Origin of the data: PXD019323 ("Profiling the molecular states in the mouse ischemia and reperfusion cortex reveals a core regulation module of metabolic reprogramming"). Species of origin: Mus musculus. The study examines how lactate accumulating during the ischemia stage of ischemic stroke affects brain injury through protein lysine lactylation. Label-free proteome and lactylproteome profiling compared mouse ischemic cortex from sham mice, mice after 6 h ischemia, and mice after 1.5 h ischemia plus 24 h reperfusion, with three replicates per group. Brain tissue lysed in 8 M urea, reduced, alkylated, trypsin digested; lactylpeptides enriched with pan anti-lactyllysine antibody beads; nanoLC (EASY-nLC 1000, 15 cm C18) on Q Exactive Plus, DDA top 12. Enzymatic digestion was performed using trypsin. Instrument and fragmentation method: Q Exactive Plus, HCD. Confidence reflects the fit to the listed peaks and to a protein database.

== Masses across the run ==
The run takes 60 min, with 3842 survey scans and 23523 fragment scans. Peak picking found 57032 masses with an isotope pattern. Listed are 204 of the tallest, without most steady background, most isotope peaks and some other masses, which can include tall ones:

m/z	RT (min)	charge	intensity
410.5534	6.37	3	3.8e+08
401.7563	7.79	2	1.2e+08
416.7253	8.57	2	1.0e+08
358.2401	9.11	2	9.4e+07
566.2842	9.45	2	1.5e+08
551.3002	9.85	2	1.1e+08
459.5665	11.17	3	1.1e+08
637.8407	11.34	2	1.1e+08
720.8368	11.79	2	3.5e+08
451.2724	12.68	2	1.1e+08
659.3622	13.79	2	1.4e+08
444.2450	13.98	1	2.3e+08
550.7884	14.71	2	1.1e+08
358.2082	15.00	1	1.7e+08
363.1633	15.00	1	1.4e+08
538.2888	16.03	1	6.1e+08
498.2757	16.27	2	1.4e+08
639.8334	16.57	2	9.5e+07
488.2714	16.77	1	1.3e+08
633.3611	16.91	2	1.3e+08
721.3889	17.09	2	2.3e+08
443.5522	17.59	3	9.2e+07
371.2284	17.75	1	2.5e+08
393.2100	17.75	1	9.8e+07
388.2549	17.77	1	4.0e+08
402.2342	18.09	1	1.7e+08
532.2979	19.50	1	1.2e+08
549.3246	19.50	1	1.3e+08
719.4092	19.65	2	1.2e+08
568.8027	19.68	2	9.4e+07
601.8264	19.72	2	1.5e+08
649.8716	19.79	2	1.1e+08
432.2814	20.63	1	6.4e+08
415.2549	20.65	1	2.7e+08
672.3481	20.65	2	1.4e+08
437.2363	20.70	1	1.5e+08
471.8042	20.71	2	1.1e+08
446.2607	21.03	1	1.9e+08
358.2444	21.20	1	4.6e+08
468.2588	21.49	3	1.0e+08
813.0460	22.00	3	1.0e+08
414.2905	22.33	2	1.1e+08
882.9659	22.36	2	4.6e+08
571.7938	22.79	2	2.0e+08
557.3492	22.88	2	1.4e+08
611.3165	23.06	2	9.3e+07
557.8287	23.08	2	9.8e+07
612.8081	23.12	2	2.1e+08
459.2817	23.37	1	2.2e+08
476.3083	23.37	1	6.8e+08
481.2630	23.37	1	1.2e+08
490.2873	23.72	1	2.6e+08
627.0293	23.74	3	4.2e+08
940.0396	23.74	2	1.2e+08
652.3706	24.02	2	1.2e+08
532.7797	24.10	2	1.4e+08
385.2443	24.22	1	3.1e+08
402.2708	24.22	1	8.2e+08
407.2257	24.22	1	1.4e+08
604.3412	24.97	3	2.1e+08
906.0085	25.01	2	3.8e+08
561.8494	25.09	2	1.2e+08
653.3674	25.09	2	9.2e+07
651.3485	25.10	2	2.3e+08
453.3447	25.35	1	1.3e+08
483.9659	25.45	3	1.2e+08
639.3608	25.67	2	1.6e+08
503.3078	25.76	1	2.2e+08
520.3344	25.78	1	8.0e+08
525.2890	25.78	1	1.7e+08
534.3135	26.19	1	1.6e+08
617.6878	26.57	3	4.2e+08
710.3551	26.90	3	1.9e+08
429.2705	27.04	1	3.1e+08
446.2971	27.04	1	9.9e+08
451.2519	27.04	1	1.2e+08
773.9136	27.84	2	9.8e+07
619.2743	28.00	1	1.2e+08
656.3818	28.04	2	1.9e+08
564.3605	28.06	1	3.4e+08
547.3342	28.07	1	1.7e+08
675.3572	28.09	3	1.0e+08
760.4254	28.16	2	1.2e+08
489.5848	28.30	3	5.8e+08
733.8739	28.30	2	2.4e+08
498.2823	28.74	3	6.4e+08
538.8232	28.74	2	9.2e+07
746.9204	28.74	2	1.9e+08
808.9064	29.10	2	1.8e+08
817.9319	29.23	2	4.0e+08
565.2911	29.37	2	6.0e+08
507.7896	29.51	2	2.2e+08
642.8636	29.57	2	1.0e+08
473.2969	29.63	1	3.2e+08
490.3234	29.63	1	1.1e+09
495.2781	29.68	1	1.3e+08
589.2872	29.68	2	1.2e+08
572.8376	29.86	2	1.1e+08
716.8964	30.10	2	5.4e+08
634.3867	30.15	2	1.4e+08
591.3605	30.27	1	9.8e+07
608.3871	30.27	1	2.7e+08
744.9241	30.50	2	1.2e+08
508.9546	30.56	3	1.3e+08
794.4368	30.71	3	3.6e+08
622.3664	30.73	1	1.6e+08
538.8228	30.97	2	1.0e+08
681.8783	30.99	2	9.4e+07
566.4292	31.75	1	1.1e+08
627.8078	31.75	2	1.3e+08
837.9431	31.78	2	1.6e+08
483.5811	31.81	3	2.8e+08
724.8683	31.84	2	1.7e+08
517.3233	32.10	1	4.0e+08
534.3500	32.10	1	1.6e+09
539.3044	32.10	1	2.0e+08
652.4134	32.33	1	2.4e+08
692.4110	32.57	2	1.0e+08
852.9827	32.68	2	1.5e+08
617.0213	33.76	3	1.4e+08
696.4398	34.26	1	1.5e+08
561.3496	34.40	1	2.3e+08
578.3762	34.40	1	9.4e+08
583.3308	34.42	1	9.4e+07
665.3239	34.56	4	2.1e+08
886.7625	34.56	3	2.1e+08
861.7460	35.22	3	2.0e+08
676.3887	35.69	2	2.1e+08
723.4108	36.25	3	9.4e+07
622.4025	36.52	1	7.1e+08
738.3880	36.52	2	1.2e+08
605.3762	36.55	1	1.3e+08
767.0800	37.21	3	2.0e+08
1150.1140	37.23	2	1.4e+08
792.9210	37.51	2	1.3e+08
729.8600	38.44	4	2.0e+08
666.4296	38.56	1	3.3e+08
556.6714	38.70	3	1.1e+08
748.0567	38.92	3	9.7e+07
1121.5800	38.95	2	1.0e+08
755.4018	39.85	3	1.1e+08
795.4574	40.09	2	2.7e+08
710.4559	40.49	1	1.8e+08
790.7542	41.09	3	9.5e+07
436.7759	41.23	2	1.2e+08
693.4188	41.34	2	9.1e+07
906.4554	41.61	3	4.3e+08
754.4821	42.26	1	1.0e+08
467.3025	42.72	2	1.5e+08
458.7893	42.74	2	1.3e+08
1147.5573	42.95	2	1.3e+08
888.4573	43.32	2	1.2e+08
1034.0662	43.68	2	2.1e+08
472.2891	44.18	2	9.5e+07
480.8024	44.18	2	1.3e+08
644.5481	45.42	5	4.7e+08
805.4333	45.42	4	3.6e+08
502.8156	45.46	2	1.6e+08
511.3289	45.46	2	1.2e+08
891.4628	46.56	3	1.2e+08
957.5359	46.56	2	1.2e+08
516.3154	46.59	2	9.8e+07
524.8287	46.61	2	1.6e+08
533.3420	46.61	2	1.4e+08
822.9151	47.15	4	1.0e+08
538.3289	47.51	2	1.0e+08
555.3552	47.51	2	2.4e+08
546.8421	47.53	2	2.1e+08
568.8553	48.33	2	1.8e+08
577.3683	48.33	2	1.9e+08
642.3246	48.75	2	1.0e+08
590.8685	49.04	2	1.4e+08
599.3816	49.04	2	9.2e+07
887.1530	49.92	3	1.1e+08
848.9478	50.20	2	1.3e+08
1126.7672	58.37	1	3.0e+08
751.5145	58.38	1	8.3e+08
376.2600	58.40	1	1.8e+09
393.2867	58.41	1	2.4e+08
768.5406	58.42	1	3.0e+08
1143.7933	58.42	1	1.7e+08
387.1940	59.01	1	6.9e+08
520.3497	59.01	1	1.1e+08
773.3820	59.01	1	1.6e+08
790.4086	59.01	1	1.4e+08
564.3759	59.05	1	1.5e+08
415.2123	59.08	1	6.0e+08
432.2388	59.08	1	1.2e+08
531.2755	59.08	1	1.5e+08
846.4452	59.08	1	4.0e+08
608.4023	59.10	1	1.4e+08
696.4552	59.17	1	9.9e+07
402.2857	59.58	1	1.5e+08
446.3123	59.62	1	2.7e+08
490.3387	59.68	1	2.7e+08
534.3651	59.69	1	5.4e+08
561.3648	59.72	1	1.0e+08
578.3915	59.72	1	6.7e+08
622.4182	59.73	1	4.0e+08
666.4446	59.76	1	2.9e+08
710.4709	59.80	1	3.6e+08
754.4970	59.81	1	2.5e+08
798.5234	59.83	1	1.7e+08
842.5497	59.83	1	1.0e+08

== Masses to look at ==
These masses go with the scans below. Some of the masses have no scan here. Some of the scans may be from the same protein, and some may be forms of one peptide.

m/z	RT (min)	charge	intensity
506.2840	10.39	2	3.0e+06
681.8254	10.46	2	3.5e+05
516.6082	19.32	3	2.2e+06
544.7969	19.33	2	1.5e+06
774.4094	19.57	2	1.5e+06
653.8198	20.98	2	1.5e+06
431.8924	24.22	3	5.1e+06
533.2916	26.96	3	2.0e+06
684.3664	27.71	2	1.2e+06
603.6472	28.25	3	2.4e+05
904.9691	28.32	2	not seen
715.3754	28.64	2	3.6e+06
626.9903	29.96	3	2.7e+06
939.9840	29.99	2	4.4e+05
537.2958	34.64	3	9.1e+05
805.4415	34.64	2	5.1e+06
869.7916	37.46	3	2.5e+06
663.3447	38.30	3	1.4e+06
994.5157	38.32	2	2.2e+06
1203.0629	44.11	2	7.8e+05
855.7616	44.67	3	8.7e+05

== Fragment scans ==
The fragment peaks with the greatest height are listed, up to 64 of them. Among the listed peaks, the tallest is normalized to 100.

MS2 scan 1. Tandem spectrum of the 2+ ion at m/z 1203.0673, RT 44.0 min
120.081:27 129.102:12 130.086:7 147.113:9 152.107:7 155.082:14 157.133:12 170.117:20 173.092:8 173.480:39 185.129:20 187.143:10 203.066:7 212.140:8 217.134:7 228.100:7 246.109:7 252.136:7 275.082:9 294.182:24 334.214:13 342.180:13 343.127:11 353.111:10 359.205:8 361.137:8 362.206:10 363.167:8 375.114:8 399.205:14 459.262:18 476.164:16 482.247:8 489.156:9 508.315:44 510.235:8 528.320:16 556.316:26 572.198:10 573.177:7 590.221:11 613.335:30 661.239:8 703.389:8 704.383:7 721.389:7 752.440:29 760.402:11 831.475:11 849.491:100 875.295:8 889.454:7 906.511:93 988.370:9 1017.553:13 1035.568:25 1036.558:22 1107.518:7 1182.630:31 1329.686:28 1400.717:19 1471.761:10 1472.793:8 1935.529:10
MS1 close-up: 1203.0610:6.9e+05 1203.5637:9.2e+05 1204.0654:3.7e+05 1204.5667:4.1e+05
Best match: LATGSDDNC(cam)AAFFEGPPFK(hib)FK (prob. 0.90)
Source protein: WD repeat-containing protein 1 (Wdr1, O88342)
Labelled peaks: imm. F (120.081), y1-H2O+ (129.102), y1-NH3+ (130.086), y1+ (147.113), internal GP (155.082), a2+ (157.133), internal AT (173.092), b2+ (185.129), internal SD (203.066), internal TGS-H2O (228.100), internal TGS (246.109), internal GPP (252.136), internal NC(cam) (275.082), y2+ (294.182), internal FK(hib)-CO (334.214), internal PPF (342.180), internal TGSD (361.137), internal FK(hib) (362.206), internal GSDD (375.114), internal GPPF (399.205), internal PFK(hib) (459.262), y3+ (508.315), internal PPFK(hib) (556.316), y5+ (752.440), y6+ (849.491), y7+ (906.511), b10-NH3+ (988.370), y8-H2O+ (1017.553), y8+ (1035.568), y9+ (1182.630), y10+ (1329.686), y11+ (1400.717), y12+ (1471.761)

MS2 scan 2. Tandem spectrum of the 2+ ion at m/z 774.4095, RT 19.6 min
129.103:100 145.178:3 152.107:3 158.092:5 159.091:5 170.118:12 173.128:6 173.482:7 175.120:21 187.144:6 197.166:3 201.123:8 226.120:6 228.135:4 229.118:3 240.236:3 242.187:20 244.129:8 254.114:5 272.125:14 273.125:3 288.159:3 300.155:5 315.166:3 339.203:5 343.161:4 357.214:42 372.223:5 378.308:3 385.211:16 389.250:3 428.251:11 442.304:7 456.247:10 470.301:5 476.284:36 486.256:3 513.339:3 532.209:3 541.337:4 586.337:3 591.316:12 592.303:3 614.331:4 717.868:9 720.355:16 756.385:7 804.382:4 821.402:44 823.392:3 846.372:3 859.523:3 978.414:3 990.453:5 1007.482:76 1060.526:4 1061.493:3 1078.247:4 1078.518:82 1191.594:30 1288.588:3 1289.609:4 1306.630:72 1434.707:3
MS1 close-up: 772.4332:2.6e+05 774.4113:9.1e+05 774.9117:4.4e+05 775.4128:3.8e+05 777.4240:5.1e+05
Best match: IKDIAWTEDSK(hib)R (prob. 0.90)
Source protein: WD repeat-containing protein 1 (Wdr1, O88342)
Labelled peaks: y1-NH3+ (158.092), imm. W (159.091), y1+ (175.120), internal DI-CO (201.123), internal DI (229.118), b2+ (242.187), internal KD (244.129), internal DIA (300.155), b3-H2O+ (339.203), b3+ (357.214), y2-NH3+ (372.223), y2+ (389.250), internal KDIA (428.251), a4+ (442.304), b4+ (470.301), y3+ (476.284), a5+ (513.339), internal WTED (532.209), b5+ (541.337), y4+ (591.316), y11++ (717.868), y5+ (720.355), y6-NH3+ (804.382), y6+ (821.402), y7-NH3+ (990.453), y7+ (1007.482), y8-NH3+ (1061.493), y8+ (1078.518), y9+ (1191.594), y10-NH3+ (1289.609), y10+ (1306.630)

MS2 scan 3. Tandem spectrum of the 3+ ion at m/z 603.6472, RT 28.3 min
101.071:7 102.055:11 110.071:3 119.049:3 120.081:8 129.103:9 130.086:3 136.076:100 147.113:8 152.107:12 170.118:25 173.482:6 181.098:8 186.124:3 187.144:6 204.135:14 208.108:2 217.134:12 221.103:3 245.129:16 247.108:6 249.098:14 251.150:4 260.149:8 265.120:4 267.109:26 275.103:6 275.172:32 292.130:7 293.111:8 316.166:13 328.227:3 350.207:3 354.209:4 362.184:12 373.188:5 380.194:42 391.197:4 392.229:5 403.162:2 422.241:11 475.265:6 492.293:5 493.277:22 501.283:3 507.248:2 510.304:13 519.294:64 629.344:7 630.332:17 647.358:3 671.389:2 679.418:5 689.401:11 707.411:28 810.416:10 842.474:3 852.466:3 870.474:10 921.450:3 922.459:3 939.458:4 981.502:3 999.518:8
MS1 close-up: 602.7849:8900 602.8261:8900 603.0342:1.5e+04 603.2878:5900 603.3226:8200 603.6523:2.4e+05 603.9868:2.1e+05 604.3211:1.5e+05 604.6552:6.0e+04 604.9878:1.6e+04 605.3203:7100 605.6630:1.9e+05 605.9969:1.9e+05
Best match: EHLLK(hib)YEYQPFAGK (prob. 0.90)
Source protein: WD repeat-containing protein 1 (Wdr1, O88342)
Labelled peaks: imm. Q (101.071), a1+ (102.055), imm. H (110.071), imm. F (120.081), y1-H2O+ (129.103), y1-NH3+ (130.086), imm. Y (136.076), y1+ (147.113), y2-H2O+ (186.124), y2+ (204.135), internal PF-CO (217.134), internal PF (245.129), b2-H2O+ (249.098), internal HL (251.150), y5++ (260.149), internal YE-CO (265.120), b2+ (267.109), internal YE-H2O (275.103), y3+ (275.172), internal YQ (292.130), internal YE (293.111), internal PFA (316.166), internal LK(hib) (328.227), b5++ (354.209), b3-H2O+ (362.184), internal QPF (373.188), b3+ (380.194), y4+ (422.241), b4-H2O+ (475.265), b4+ (493.277), internal K(hib)YE (507.248), y5+ (519.294), y6-NH3+ (630.332), y6+ (647.358), a5+ (679.418), b5-H2O+ (689.401), b5+ (707.411), y7+ (810.416), a6+ (842.474), b6-H2O+ (852.466), b6+ (870.474), y8-H2O+ (921.450), y8+ (939.458), b7-H2O+ (981.502), b7+ (999.518)

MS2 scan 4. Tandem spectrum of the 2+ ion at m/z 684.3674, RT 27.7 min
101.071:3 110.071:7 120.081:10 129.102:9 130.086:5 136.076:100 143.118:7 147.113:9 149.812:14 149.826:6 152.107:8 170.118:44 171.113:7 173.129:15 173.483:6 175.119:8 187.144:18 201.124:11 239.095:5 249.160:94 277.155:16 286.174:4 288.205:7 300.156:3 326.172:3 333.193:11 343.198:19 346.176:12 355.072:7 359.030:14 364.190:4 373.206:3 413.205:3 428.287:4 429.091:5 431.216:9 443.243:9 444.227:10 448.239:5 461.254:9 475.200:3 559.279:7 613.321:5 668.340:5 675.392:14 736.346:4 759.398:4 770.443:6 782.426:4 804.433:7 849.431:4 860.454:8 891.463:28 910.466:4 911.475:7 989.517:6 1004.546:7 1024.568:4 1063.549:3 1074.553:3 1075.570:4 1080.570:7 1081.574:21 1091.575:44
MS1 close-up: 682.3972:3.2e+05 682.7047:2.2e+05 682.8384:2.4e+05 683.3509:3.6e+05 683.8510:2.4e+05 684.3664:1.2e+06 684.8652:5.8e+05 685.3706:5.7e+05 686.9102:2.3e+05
Best match: YISLSEK(hib)QWK (prob. 0.90)
Source protein: Phosphatidylinositol 4-kinase alpha (Pi4ka, E9Q3L2)
Labelled peaks: imm. Q (101.071), y1-H2O+ (129.102), y1-NH3+ (130.086), imm. Y (136.076), y1+ (147.113), internal IS-CO (173.129), internal IS (201.124), a2+ (249.160), b2+ (277.155), y2+ (333.193), internal K(hib)Q (343.198), b3-H2O+ (346.176), b3+ (364.190), internal SEK(hib)-H2O (413.205), internal SEK(hib) (431.216), y3-H2O+ (443.243), y3-NH3+ (444.227), y3+ (461.254), internal SEK(hib)Q (559.279), y4+ (675.392), y5+ (804.433), y6+ (891.463), y7+ (1004.546), y8-NH3+ (1074.553), y8+ (1091.575)

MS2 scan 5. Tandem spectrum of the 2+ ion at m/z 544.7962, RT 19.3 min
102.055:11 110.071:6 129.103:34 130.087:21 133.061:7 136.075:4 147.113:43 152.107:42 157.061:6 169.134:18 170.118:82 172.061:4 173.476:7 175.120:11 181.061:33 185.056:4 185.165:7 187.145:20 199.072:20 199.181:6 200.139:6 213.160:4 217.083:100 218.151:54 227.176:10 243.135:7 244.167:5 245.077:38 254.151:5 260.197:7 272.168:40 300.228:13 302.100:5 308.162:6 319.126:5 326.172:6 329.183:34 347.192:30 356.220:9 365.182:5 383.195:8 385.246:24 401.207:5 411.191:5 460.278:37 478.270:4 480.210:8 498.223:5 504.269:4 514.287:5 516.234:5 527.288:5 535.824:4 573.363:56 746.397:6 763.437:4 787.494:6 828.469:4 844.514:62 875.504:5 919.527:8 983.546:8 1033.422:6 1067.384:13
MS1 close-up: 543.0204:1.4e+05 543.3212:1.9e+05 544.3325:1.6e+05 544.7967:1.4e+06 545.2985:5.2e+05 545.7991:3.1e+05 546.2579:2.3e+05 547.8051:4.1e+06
Best match: DEGK(hib)LLEAK (prob. 0.90)
Source protein: WD repeat-containing protein 1 (Wdr1, O88342)
Labelled peaks: imm. E (102.055), y1-H2O+ (129.103), y1-NH3+ (130.087), y1+ (147.113), internal LL-CO (199.181), y2-H2O+ (200.139), a2+ (217.083), y2+ (218.151), internal LL (227.176), internal LE (243.135), b2+ (245.077), b3+ (302.100), y3-H2O+ (329.183), y3+ (347.192), internal LLE (356.220), internal EGK(hib)-H2O (383.195), y6-H2O++ (385.246), internal EGK(hib) (401.207), y4+ (460.278), b4-H2O+ (498.223), internal EGK(hib)L (514.287), b4+ (516.234), y5+ (573.363), y6+ (787.494), y7+ (844.514)

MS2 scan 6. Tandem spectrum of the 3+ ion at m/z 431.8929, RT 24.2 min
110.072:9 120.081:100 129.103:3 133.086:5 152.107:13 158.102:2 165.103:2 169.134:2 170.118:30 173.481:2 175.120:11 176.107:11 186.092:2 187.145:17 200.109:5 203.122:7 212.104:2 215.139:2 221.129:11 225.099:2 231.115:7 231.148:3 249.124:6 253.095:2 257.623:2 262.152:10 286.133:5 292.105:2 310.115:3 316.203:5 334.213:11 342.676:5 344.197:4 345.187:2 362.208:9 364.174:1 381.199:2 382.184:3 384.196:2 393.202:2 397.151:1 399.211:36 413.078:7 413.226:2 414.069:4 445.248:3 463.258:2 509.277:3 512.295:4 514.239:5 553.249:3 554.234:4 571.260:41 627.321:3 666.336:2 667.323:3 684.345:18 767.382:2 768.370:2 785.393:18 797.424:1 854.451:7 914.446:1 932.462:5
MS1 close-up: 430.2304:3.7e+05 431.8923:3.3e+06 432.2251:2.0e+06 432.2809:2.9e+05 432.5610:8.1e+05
Best match: FK(hib)FTIGDHSR (prob. 0.90)
Source protein: WD repeat-containing protein 1 (Wdr1, O88342)
Labelled peaks: imm. H (110.072), imm. F (120.081), y1+ (175.120), internal TI-CO (187.145), y3++ (200.109), internal TI (215.139), internal FT-CO (221.129), internal HS (225.099), internal FT-H2O (231.115), internal FT (249.124), internal DH (253.095), y4++ (257.623), y2+ (262.152), y5++ (286.133), internal GDH (310.115), a2+ (334.213), y6++ (342.676), b2-H2O+ (344.197), b2+ (362.208), y3-H2O+ (381.199), y3-NH3+ (382.184), y7-H2O++ (384.196), y7++ (393.202), internal GDHS (397.151), y3+ (399.211), internal K(hib)FT-H2O (445.248), internal K(hib)FT (463.258), b3+ (509.277), y4+ (514.239), y5-H2O+ (553.249), y5-NH3+ (554.234), y5+ (571.260), y6-H2O+ (666.336), y6-NH3+ (667.323), y6+ (684.345), y7-H2O+ (767.382), y7-NH3+ (768.370), y7+ (785.393), y8-H2O+ (914.446), y8+ (932.462)

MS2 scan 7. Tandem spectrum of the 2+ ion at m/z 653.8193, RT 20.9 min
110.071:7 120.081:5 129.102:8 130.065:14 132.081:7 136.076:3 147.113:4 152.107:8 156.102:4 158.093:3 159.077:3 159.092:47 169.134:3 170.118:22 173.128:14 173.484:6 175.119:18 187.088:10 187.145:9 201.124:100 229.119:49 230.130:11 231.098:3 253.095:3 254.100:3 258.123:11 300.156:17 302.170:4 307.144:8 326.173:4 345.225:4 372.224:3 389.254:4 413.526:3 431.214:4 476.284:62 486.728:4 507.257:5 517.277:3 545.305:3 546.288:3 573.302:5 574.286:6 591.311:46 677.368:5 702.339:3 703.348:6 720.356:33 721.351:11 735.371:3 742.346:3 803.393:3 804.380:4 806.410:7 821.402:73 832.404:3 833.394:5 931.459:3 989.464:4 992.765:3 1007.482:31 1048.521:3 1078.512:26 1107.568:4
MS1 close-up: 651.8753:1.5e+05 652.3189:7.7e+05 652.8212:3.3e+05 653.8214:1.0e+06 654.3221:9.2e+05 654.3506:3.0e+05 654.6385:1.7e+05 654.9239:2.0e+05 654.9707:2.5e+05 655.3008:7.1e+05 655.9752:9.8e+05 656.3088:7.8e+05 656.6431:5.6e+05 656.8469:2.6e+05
Compared with scan 2, the neutral mass is about 241.18 Da lighter. The peaks in common include that scan's y1+, y2+, y3+, y4+, y5+, y6+, y7+ and y8+. Moved by the same mass: scan 2's b4+ to 229.119 (b2+ here), b5+ to 300.156 (b3+ here).
Best match: DIAWTEDSK(hib)R (prob. 0.90)
Source protein: WD repeat-containing protein 1 (Wdr1, O88342)
Labelled peaks: y1-NH3+ (158.093), imm. W (159.092), y1+ (175.119), a2+ (201.124), b2+ (229.119), internal AW-CO (230.130), internal TE (231.098), internal AW (258.123), b3+ (300.156), internal SK(hib) (302.170), y2-NH3+ (372.224), y2+ (389.254), y3+ (476.284), y4-H2O+ (573.302), y4-NH3+ (574.286), y4+ (591.311), y5-H2O+ (702.339), y5+ (720.356), y6-H2O+ (803.393), y6-NH3+ (804.380), y6+ (821.402), y7-H2O+ (989.464), y7+ (1007.482), y8+ (1078.512)

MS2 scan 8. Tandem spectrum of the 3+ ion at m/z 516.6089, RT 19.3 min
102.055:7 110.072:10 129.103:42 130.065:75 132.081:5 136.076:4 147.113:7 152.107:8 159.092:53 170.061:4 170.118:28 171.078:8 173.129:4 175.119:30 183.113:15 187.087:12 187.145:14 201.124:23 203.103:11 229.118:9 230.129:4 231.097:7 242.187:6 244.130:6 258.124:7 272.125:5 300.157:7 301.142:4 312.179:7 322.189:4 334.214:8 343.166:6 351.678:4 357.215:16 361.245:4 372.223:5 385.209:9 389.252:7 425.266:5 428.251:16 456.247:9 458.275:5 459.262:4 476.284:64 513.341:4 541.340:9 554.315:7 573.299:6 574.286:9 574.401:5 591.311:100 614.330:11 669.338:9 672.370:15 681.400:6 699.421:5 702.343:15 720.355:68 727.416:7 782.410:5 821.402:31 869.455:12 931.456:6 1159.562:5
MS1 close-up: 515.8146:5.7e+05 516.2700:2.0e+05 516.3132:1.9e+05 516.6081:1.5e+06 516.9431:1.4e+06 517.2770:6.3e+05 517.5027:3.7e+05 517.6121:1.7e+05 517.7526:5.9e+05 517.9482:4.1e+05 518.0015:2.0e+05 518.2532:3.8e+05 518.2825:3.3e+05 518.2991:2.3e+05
The same neutral mass as scan 2, in a different charge state and at about the same time. The peaks in common include scan 2's b3+, b5+, y1+, y2+, y3+, y4+, y5+ and y6+.
Best match: IKDIAWTEDSK(hib)R (prob. 0.90)
Source protein: WD repeat-containing protein 1 (Wdr1, O88342)
Labelled peaks: imm. E (102.055), imm. W (159.092), y1+ (175.119), internal DI-CO (201.124), internal TE-CO (203.103), internal DI (229.118), internal AW-CO (230.129), internal TE (231.097), b2+ (242.187), internal KD (244.130), internal AW (258.124), internal DIA (300.157), y5-H2O++ (351.678), b3+ (357.215), y2-NH3+ (372.223), y2+ (389.252), internal KDIA (428.251), y3-H2O+ (458.275), y3-NH3+ (459.262), y3+ (476.284), a5+ (513.341), b5+ (541.340), y4-H2O+ (573.299), y4-NH3+ (574.286), y4+ (591.311), a6+ (699.421), y5-H2O+ (702.343), y5+ (720.355), b6+ (727.416), y6+ (821.402), b10+ (1159.562)

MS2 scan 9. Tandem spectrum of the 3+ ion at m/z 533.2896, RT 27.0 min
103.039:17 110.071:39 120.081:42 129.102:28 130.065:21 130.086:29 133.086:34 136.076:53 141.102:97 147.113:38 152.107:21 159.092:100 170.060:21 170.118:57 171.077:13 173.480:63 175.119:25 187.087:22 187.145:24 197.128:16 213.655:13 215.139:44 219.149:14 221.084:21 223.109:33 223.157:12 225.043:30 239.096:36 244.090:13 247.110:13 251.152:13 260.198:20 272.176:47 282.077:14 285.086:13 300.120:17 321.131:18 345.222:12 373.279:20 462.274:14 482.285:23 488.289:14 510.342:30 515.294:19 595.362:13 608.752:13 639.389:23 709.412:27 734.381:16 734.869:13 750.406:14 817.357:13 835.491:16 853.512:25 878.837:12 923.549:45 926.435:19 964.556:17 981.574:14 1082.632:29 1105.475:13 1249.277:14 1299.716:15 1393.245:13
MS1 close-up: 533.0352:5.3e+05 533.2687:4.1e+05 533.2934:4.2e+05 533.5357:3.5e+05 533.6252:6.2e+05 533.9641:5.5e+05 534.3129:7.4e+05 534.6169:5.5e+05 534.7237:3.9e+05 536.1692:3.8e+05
Best match: IWDTTQK(hib)EHLLK (prob. 0.90)
Source protein: WD repeat-containing protein 1 (Wdr1, O88342)
Labelled peaks: imm. H (110.071), y1-H2O+ (129.102), y1-NH3+ (130.086), y1+ (147.113), imm. W (159.092), y3++ (187.145), y2+ (260.198), a2+ (272.176), y3+ (373.279), y7-H2O++ (482.285), y4+ (510.342), y5+ (639.389), y11-NH3++ (734.381), y6-H2O+ (835.491), y6+ (853.512), y7-NH3+ (964.556), y7+ (981.574), y8+ (1082.632)

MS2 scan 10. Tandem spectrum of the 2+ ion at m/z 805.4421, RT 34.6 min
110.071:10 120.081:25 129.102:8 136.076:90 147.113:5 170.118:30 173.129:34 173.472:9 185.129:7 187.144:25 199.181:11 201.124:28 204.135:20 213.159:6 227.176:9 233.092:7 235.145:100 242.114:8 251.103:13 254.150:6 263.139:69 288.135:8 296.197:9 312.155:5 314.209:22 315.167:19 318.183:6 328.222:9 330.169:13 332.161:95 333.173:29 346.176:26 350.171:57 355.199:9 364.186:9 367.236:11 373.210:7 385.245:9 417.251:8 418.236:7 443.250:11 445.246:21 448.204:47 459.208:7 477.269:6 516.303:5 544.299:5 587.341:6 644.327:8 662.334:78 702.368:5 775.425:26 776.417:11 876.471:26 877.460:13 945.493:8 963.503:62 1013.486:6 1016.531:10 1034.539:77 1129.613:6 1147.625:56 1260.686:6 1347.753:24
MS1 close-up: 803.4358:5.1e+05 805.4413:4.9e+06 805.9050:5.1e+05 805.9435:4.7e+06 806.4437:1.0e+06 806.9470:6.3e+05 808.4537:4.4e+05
Best match: VYSILASTLK(hib)DEGK (prob. 0.90)
Source protein: WD repeat-containing protein 1 (Wdr1, O88342)
Labelled peaks: y1-H2O+ (129.102), imm. Y (136.076), y1+ (147.113), internal SI-CO (173.129), internal LA (185.129), internal IL-CO (199.181), internal SI (201.124), y2+ (204.135), internal IL (227.176), internal YS-H2O (233.092), a2+ (235.145), internal YS (251.103), b2+ (263.139), internal SIL-H2O (296.197), internal SIL (314.209), y3-H2O+ (315.167), internal LK(hib) (328.222), internal K(hib)D (330.169), b3-H2O+ (332.161), y3+ (333.173), internal YSI-H2O (346.176), b3+ (350.171), internal YSI (364.186), internal LAST (373.210), internal SILA (385.245), internal LK(hib)D (443.250), b4-H2O+ (445.246), y4+ (448.204), internal K(hib)DE (459.208), internal YSIL (477.269), internal STLK(hib) (516.303), internal TLK(hib)D (544.299), y5-H2O+ (644.327), y5+ (662.334), y6+ (775.425), y7+ (876.471), y8-H2O+ (945.493), y8+ (963.503), y9-H2O+ (1016.531), y9+ (1034.539), y10-H2O+ (1129.613), y10+ (1147.625), y12+ (1347.753)

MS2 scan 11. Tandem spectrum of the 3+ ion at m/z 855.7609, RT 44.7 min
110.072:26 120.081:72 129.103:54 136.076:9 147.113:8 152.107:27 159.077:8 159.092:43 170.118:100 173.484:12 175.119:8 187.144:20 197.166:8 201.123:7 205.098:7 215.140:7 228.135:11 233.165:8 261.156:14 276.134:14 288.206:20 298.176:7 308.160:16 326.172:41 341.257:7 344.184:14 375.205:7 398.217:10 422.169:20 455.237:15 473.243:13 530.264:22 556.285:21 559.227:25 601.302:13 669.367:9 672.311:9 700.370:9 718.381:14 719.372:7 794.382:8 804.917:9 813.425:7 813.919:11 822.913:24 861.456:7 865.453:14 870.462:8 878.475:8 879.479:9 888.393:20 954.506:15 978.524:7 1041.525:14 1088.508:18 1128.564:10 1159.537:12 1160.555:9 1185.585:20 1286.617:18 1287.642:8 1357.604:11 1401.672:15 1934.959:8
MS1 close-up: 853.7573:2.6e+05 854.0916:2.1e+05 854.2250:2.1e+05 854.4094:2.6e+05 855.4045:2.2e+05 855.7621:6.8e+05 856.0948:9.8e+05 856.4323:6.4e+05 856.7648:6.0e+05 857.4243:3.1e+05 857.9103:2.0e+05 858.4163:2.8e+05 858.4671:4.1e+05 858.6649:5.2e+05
Best match: EK(hib)FGAVFLWDTGSSVGEITGHNK (prob. 0.85)
Source protein: WD repeat-containing protein 1 (Wdr1, O88342)
Labelled peaks: imm. H (110.072), imm. F (120.081), y1-H2O+ (129.103), y1+ (147.113), internal TG (159.077), imm. W (159.092), internal IT-CO (187.144), internal FG (205.098), internal IT (215.140), internal GAV (228.135), y2+ (261.156), internal FGA (276.134), b2-H2O+ (326.172), b2+ (344.184), internal FGAV (375.205), y3+ (398.217), y4+ (455.237), b3-H2O+ (473.243), b4-H2O+ (530.264), y5+ (556.285), b5-H2O+ (601.302), y6+ (669.367), b6-H2O+ (700.370), b6+ (718.381), y15++ (794.382), b7+ (865.453), y9+ (954.506), b8+ (978.524), y10+ (1041.525), y11+ (1128.564), y12+ (1185.585), y13+ (1286.617), y14+ (1401.672)

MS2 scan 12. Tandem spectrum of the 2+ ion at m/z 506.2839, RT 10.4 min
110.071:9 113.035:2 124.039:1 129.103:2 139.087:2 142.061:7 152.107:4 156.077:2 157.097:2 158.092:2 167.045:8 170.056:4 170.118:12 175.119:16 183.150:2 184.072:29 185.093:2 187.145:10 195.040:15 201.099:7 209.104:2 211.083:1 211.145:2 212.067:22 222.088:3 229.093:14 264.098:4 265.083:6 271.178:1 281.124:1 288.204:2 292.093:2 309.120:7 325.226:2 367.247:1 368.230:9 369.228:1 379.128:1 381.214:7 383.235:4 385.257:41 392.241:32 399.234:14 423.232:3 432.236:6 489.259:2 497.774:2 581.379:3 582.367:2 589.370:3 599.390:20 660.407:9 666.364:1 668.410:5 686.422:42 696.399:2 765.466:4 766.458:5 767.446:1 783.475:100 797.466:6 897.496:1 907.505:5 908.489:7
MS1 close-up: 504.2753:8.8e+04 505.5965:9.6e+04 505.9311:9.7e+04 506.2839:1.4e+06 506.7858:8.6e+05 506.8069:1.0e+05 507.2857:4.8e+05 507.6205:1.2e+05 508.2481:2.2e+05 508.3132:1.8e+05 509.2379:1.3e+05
Best match: NNPSK(hib)PLR (prob. 0.90)
Source protein: WD repeat-containing protein 1 (Wdr1, O88342)
Labelled peaks: internal PS-CO (157.097), y1-NH3+ (158.092), y1+ (175.119), internal PL-CO (183.150), internal PS (185.093), a2+ (201.099), b2-H2O+ (211.083), internal PL (211.145), b2-NH3+ (212.067), b2+ (229.093), y2-NH3+ (271.178), y2+ (288.204), b3-NH3+ (309.120), y3-H2O+ (367.247), y3-NH3+ (368.230), y6-H2O++ (383.235), y3+ (385.257), y6++ (392.241), prec-NH3++ (497.774), y4-H2O+ (581.379), y4-NH3+ (582.367), y4+ (599.390), y5-H2O+ (668.410), y5+ (686.422), y6-H2O+ (765.466), y6+ (783.475)

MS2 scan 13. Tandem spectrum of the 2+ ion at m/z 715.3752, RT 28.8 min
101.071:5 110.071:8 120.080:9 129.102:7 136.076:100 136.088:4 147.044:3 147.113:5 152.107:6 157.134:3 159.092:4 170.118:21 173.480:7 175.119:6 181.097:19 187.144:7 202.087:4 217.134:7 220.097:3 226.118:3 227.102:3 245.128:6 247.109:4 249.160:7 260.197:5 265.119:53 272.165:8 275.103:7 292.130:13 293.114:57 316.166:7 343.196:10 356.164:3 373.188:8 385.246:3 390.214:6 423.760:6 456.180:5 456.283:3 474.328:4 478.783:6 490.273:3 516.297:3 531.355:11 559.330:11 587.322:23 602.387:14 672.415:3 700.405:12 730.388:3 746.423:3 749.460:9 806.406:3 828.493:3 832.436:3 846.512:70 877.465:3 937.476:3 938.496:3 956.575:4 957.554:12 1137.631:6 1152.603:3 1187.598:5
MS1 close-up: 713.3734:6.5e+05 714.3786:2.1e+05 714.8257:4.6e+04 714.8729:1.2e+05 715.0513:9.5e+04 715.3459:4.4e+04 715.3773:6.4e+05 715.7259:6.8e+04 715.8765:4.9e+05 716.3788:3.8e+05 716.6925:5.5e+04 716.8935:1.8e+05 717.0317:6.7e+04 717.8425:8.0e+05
Best match: YEYQPFAGK(hib)IK (prob. 0.90)
Source protein: WD repeat-containing protein 1 (Wdr1, O88342)
Labelled peaks: imm. Q (101.071), imm. F (120.080), y1-H2O+ (129.102), imm. Y (136.076), y1+ (147.113), internal PF-CO (217.134), internal QP (226.118), internal PF (245.128), y2+ (260.197), a2+ (265.119), b2-H2O+ (275.103), internal YQ (292.130), b2+ (293.114), internal PFA (316.166), internal AGK(hib) (343.196), internal QPF (373.188), internal GK(hib)I (385.246), y7++ (423.760), b3+ (456.180), internal AGK(hib)I (456.283), y3+ (474.328), y4+ (531.355), internal PFAGK(hib) (587.322), y5+ (602.387), internal PFAGK(hib)I (700.405), y6+ (749.460), y7+ (846.512), y8-NH3+ (957.554), y9+ (1137.631)

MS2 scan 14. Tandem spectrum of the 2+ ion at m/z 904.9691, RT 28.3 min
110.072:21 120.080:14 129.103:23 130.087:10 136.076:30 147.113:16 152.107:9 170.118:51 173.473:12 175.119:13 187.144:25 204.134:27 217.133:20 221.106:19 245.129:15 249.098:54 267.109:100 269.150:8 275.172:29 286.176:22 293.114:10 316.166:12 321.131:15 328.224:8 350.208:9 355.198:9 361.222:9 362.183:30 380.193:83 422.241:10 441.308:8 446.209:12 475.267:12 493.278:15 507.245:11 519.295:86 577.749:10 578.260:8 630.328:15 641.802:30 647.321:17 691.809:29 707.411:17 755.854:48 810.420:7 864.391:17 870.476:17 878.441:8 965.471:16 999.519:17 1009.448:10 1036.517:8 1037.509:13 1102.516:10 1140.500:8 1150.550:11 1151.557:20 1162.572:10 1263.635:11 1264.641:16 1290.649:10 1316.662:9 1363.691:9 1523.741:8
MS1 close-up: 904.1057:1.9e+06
The same neutral mass as scan 3, in a different charge state and at about the same time. Shared peaks include scan 3's b6+, b7+, y1+, y2+, y3+, y4+, y5+ and y7+.
Best match: EHLLK(hib)YEYQPFAGK (prob. 0.90)
Source protein: WD repeat-containing protein 1 (Wdr1, O88342)
Labelled peaks: imm. H (110.072), imm. F (120.080), y1-H2O+ (129.103), y1-NH3+ (130.087), imm. Y (136.076), y1+ (147.113), y2+ (204.134), internal PF-CO (217.133), internal PF (245.129), b2-H2O+ (249.098), b2+ (267.109), y3+ (275.172), internal YE (293.114), internal PFA (316.166), internal LK(hib) (328.224), b3-H2O+ (362.183), b3+ (380.193), y4+ (422.241), internal LLK(hib) (441.308), b4-H2O+ (475.267), b4+ (493.278), internal K(hib)YE (507.245), y5+ (519.295), y6-NH3+ (630.328), b5+ (707.411), y7+ (810.420), b6+ (870.476), b7+ (999.519), y9+ (1102.516), b8+ (1162.572), b9+ (1290.649), y10+ (1316.662)

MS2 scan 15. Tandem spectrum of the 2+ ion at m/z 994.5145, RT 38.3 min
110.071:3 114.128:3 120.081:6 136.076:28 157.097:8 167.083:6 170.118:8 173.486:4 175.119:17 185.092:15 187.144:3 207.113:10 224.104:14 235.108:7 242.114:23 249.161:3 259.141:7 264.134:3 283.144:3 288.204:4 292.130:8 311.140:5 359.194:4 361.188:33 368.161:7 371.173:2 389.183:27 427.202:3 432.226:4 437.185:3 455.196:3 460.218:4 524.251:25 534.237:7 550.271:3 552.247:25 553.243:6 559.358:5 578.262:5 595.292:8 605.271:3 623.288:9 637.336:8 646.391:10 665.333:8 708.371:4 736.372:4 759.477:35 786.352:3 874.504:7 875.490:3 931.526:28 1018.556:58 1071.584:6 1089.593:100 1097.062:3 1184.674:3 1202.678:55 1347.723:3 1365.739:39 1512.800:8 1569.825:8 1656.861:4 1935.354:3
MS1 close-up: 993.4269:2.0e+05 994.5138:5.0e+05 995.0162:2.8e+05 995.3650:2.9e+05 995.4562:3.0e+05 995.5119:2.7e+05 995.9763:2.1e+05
Best match: YAPSGFYIASGDISGK(hib)LR (prob. 0.90)
Source protein: WD repeat-containing protein 1 (Wdr1, O88342)
Labelled peaks: imm. F (120.081), imm. Y (136.076), internal PS-CO (157.097), internal PS-H2O (167.083), y1+ (175.119), internal PS (185.092), a2+ (207.113), internal PSG-H2O (224.104), b2+ (235.108), internal PSG (242.114), internal FY-CO (283.144), y2+ (288.204), internal SGF (292.130), internal FY (311.140), internal SGK(hib) (359.194), internal GFY (368.161), internal PSGF (389.183), internal SGFY (455.196), internal PSGFY (552.247), y4+ (559.358), a6+ (595.292), b6-H2O+ (605.271), b6+ (623.288), y5+ (646.391), internal PSGFYI (665.333), y6+ (759.477), b7+ (786.352), y7+ (874.504), y8+ (931.526), y9+ (1018.556), y10-H2O+ (1071.584), y10+ (1089.593), y11-H2O+ (1184.674), y11+ (1202.678), y12-H2O+ (1347.723), y12+ (1365.739), y13+ (1512.800), y14+ (1569.825), y15+ (1656.861)

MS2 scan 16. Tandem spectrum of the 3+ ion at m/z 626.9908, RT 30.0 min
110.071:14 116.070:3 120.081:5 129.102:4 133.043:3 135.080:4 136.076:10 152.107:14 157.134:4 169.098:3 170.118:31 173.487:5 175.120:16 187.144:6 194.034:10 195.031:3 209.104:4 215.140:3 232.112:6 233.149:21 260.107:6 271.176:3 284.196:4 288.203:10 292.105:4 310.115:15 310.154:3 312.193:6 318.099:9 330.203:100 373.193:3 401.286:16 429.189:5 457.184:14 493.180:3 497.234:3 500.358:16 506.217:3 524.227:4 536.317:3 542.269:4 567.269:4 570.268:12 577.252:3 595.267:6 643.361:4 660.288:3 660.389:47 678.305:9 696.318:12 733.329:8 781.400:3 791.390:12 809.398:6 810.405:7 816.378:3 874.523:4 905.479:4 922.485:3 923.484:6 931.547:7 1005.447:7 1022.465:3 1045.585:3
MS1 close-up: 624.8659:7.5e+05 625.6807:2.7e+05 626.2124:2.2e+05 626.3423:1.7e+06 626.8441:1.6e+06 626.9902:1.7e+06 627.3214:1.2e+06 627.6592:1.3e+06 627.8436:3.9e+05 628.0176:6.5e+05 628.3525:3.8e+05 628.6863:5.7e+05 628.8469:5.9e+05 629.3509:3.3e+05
Best match: GDHFLYTNGK(hib)C(cam)VILR (prob. 0.90)
Source protein: WD repeat-containing protein 1 (Wdr1, O88342)
Labelled peaks: imm. H (110.071), imm. F (120.081), imm. C(cam) (133.043), imm. Y (136.076), y1+ (175.120), y2-NH3+ (271.176), y2+ (288.203), b3-H2O+ (292.105), b3+ (310.115), internal C(cam)VI (373.193), y3+ (401.286), a4+ (429.189), b4+ (457.184), y4+ (500.358), b5+ (570.268), y5-NH3+ (643.361), y5+ (660.389), b6+ (733.329), b7-H2O+ (816.378), y6+ (874.523), y7+ (931.547), b9+ (1005.447), y8+ (1045.585)

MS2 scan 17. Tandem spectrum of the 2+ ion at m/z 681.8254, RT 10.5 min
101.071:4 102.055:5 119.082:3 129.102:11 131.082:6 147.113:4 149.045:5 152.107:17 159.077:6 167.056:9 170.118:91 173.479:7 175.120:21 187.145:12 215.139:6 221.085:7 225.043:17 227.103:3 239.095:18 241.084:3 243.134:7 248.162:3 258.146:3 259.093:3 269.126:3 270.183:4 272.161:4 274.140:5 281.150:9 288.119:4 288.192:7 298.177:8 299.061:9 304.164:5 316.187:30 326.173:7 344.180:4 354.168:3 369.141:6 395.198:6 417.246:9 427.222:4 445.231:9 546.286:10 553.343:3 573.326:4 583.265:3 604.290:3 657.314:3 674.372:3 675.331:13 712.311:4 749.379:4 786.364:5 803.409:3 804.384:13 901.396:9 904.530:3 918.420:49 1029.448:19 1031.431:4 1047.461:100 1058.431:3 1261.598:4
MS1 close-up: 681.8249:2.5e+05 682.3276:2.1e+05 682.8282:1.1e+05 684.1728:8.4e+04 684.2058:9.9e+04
Best match: TK(hib)ENEEELER (prob. 0.90)
Source protein: Phosphatidylinositol 4-kinase alpha (Pi4ka, E9Q3L2)
Labelled peaks: imm. E (102.055), y1+ (175.120), internal EL-CO (215.139), internal EE-H2O (241.084), internal EL (243.134), internal EE (259.093), a2+ (288.192), b2-H2O+ (298.177), y2+ (304.164), b2+ (316.187), internal K(hib)E-H2O (326.173), internal K(hib)E (344.180), y3+ (417.246), b3-H2O+ (427.222), b3+ (445.231), y4+ (546.286), y5-H2O+ (657.314), y5+ (675.331), y6-H2O+ (786.364), y6+ (804.384), y7-NH3+ (901.396), y7+ (918.420), y8-H2O+ (1029.448), y8+ (1047.461), y9+ (1261.598)

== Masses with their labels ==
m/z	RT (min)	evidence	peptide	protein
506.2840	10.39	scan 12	NNPSK(hib)PLR	Wdr1
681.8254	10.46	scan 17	TK(hib)ENEEELER	Pi4ka
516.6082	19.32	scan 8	IKDIAWTEDSK(hib)R	Wdr1
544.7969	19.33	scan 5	DEGK(hib)LLEAK	Wdr1
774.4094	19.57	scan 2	IKDIAWTEDSK(hib)R	Wdr1
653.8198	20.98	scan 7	DIAWTEDSK(hib)R	Wdr1
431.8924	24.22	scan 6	FK(hib)FTIGDHSR	Wdr1
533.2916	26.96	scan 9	IWDTTQK(hib)EHLLK	Wdr1
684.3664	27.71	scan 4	YISLSEK(hib)QWK	Pi4ka
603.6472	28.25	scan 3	EHLLK(hib)YEYQPFAGK	Wdr1
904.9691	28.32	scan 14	EHLLK(hib)YEYQPFAGK	Wdr1
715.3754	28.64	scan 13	YEYQPFAGK(hib)IK	Wdr1
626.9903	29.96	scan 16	GDHFLYTNGK(hib)C(cam)VILR	Wdr1
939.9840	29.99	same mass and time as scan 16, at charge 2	GDHFLYTNGK(hib)C(cam)VILR	Wdr1
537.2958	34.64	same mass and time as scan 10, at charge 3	VYSILASTLK(hib)DEGK	Wdr1
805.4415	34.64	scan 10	VYSILASTLK(hib)DEGK	Wdr1
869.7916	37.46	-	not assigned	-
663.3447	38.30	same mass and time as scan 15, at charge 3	YAPSGFYIASGDISGK(hib)LR	Wdr1
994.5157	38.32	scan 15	YAPSGFYIASGDISGK(hib)LR	Wdr1
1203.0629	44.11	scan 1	LATGSDDNC(cam)AAFFEGPPFK(hib)FK	Wdr1
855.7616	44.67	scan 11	EK(hib)FGAVFLWDTGSSVGEITGHNK	Wdr1

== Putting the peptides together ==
- Scans 1, 2, 3, 5, 6, 7, 8, 9, 10, 11, 12, 13, 14, 15 and 16: 13 peptides of WD repeat-containing protein 1 (Wdr1, O88342). These scans cover residues 29-43, 66-116, 125-147, 162-190, 307-314 and 471-489 of its 606 residues.
- Scans 4 and 17: 2 peptides of Phosphatidylinositol 4-kinase alpha (Pi4ka, E9Q3L2). These scans cover residues 960-969 and 1535-1544 of its 2105 residues.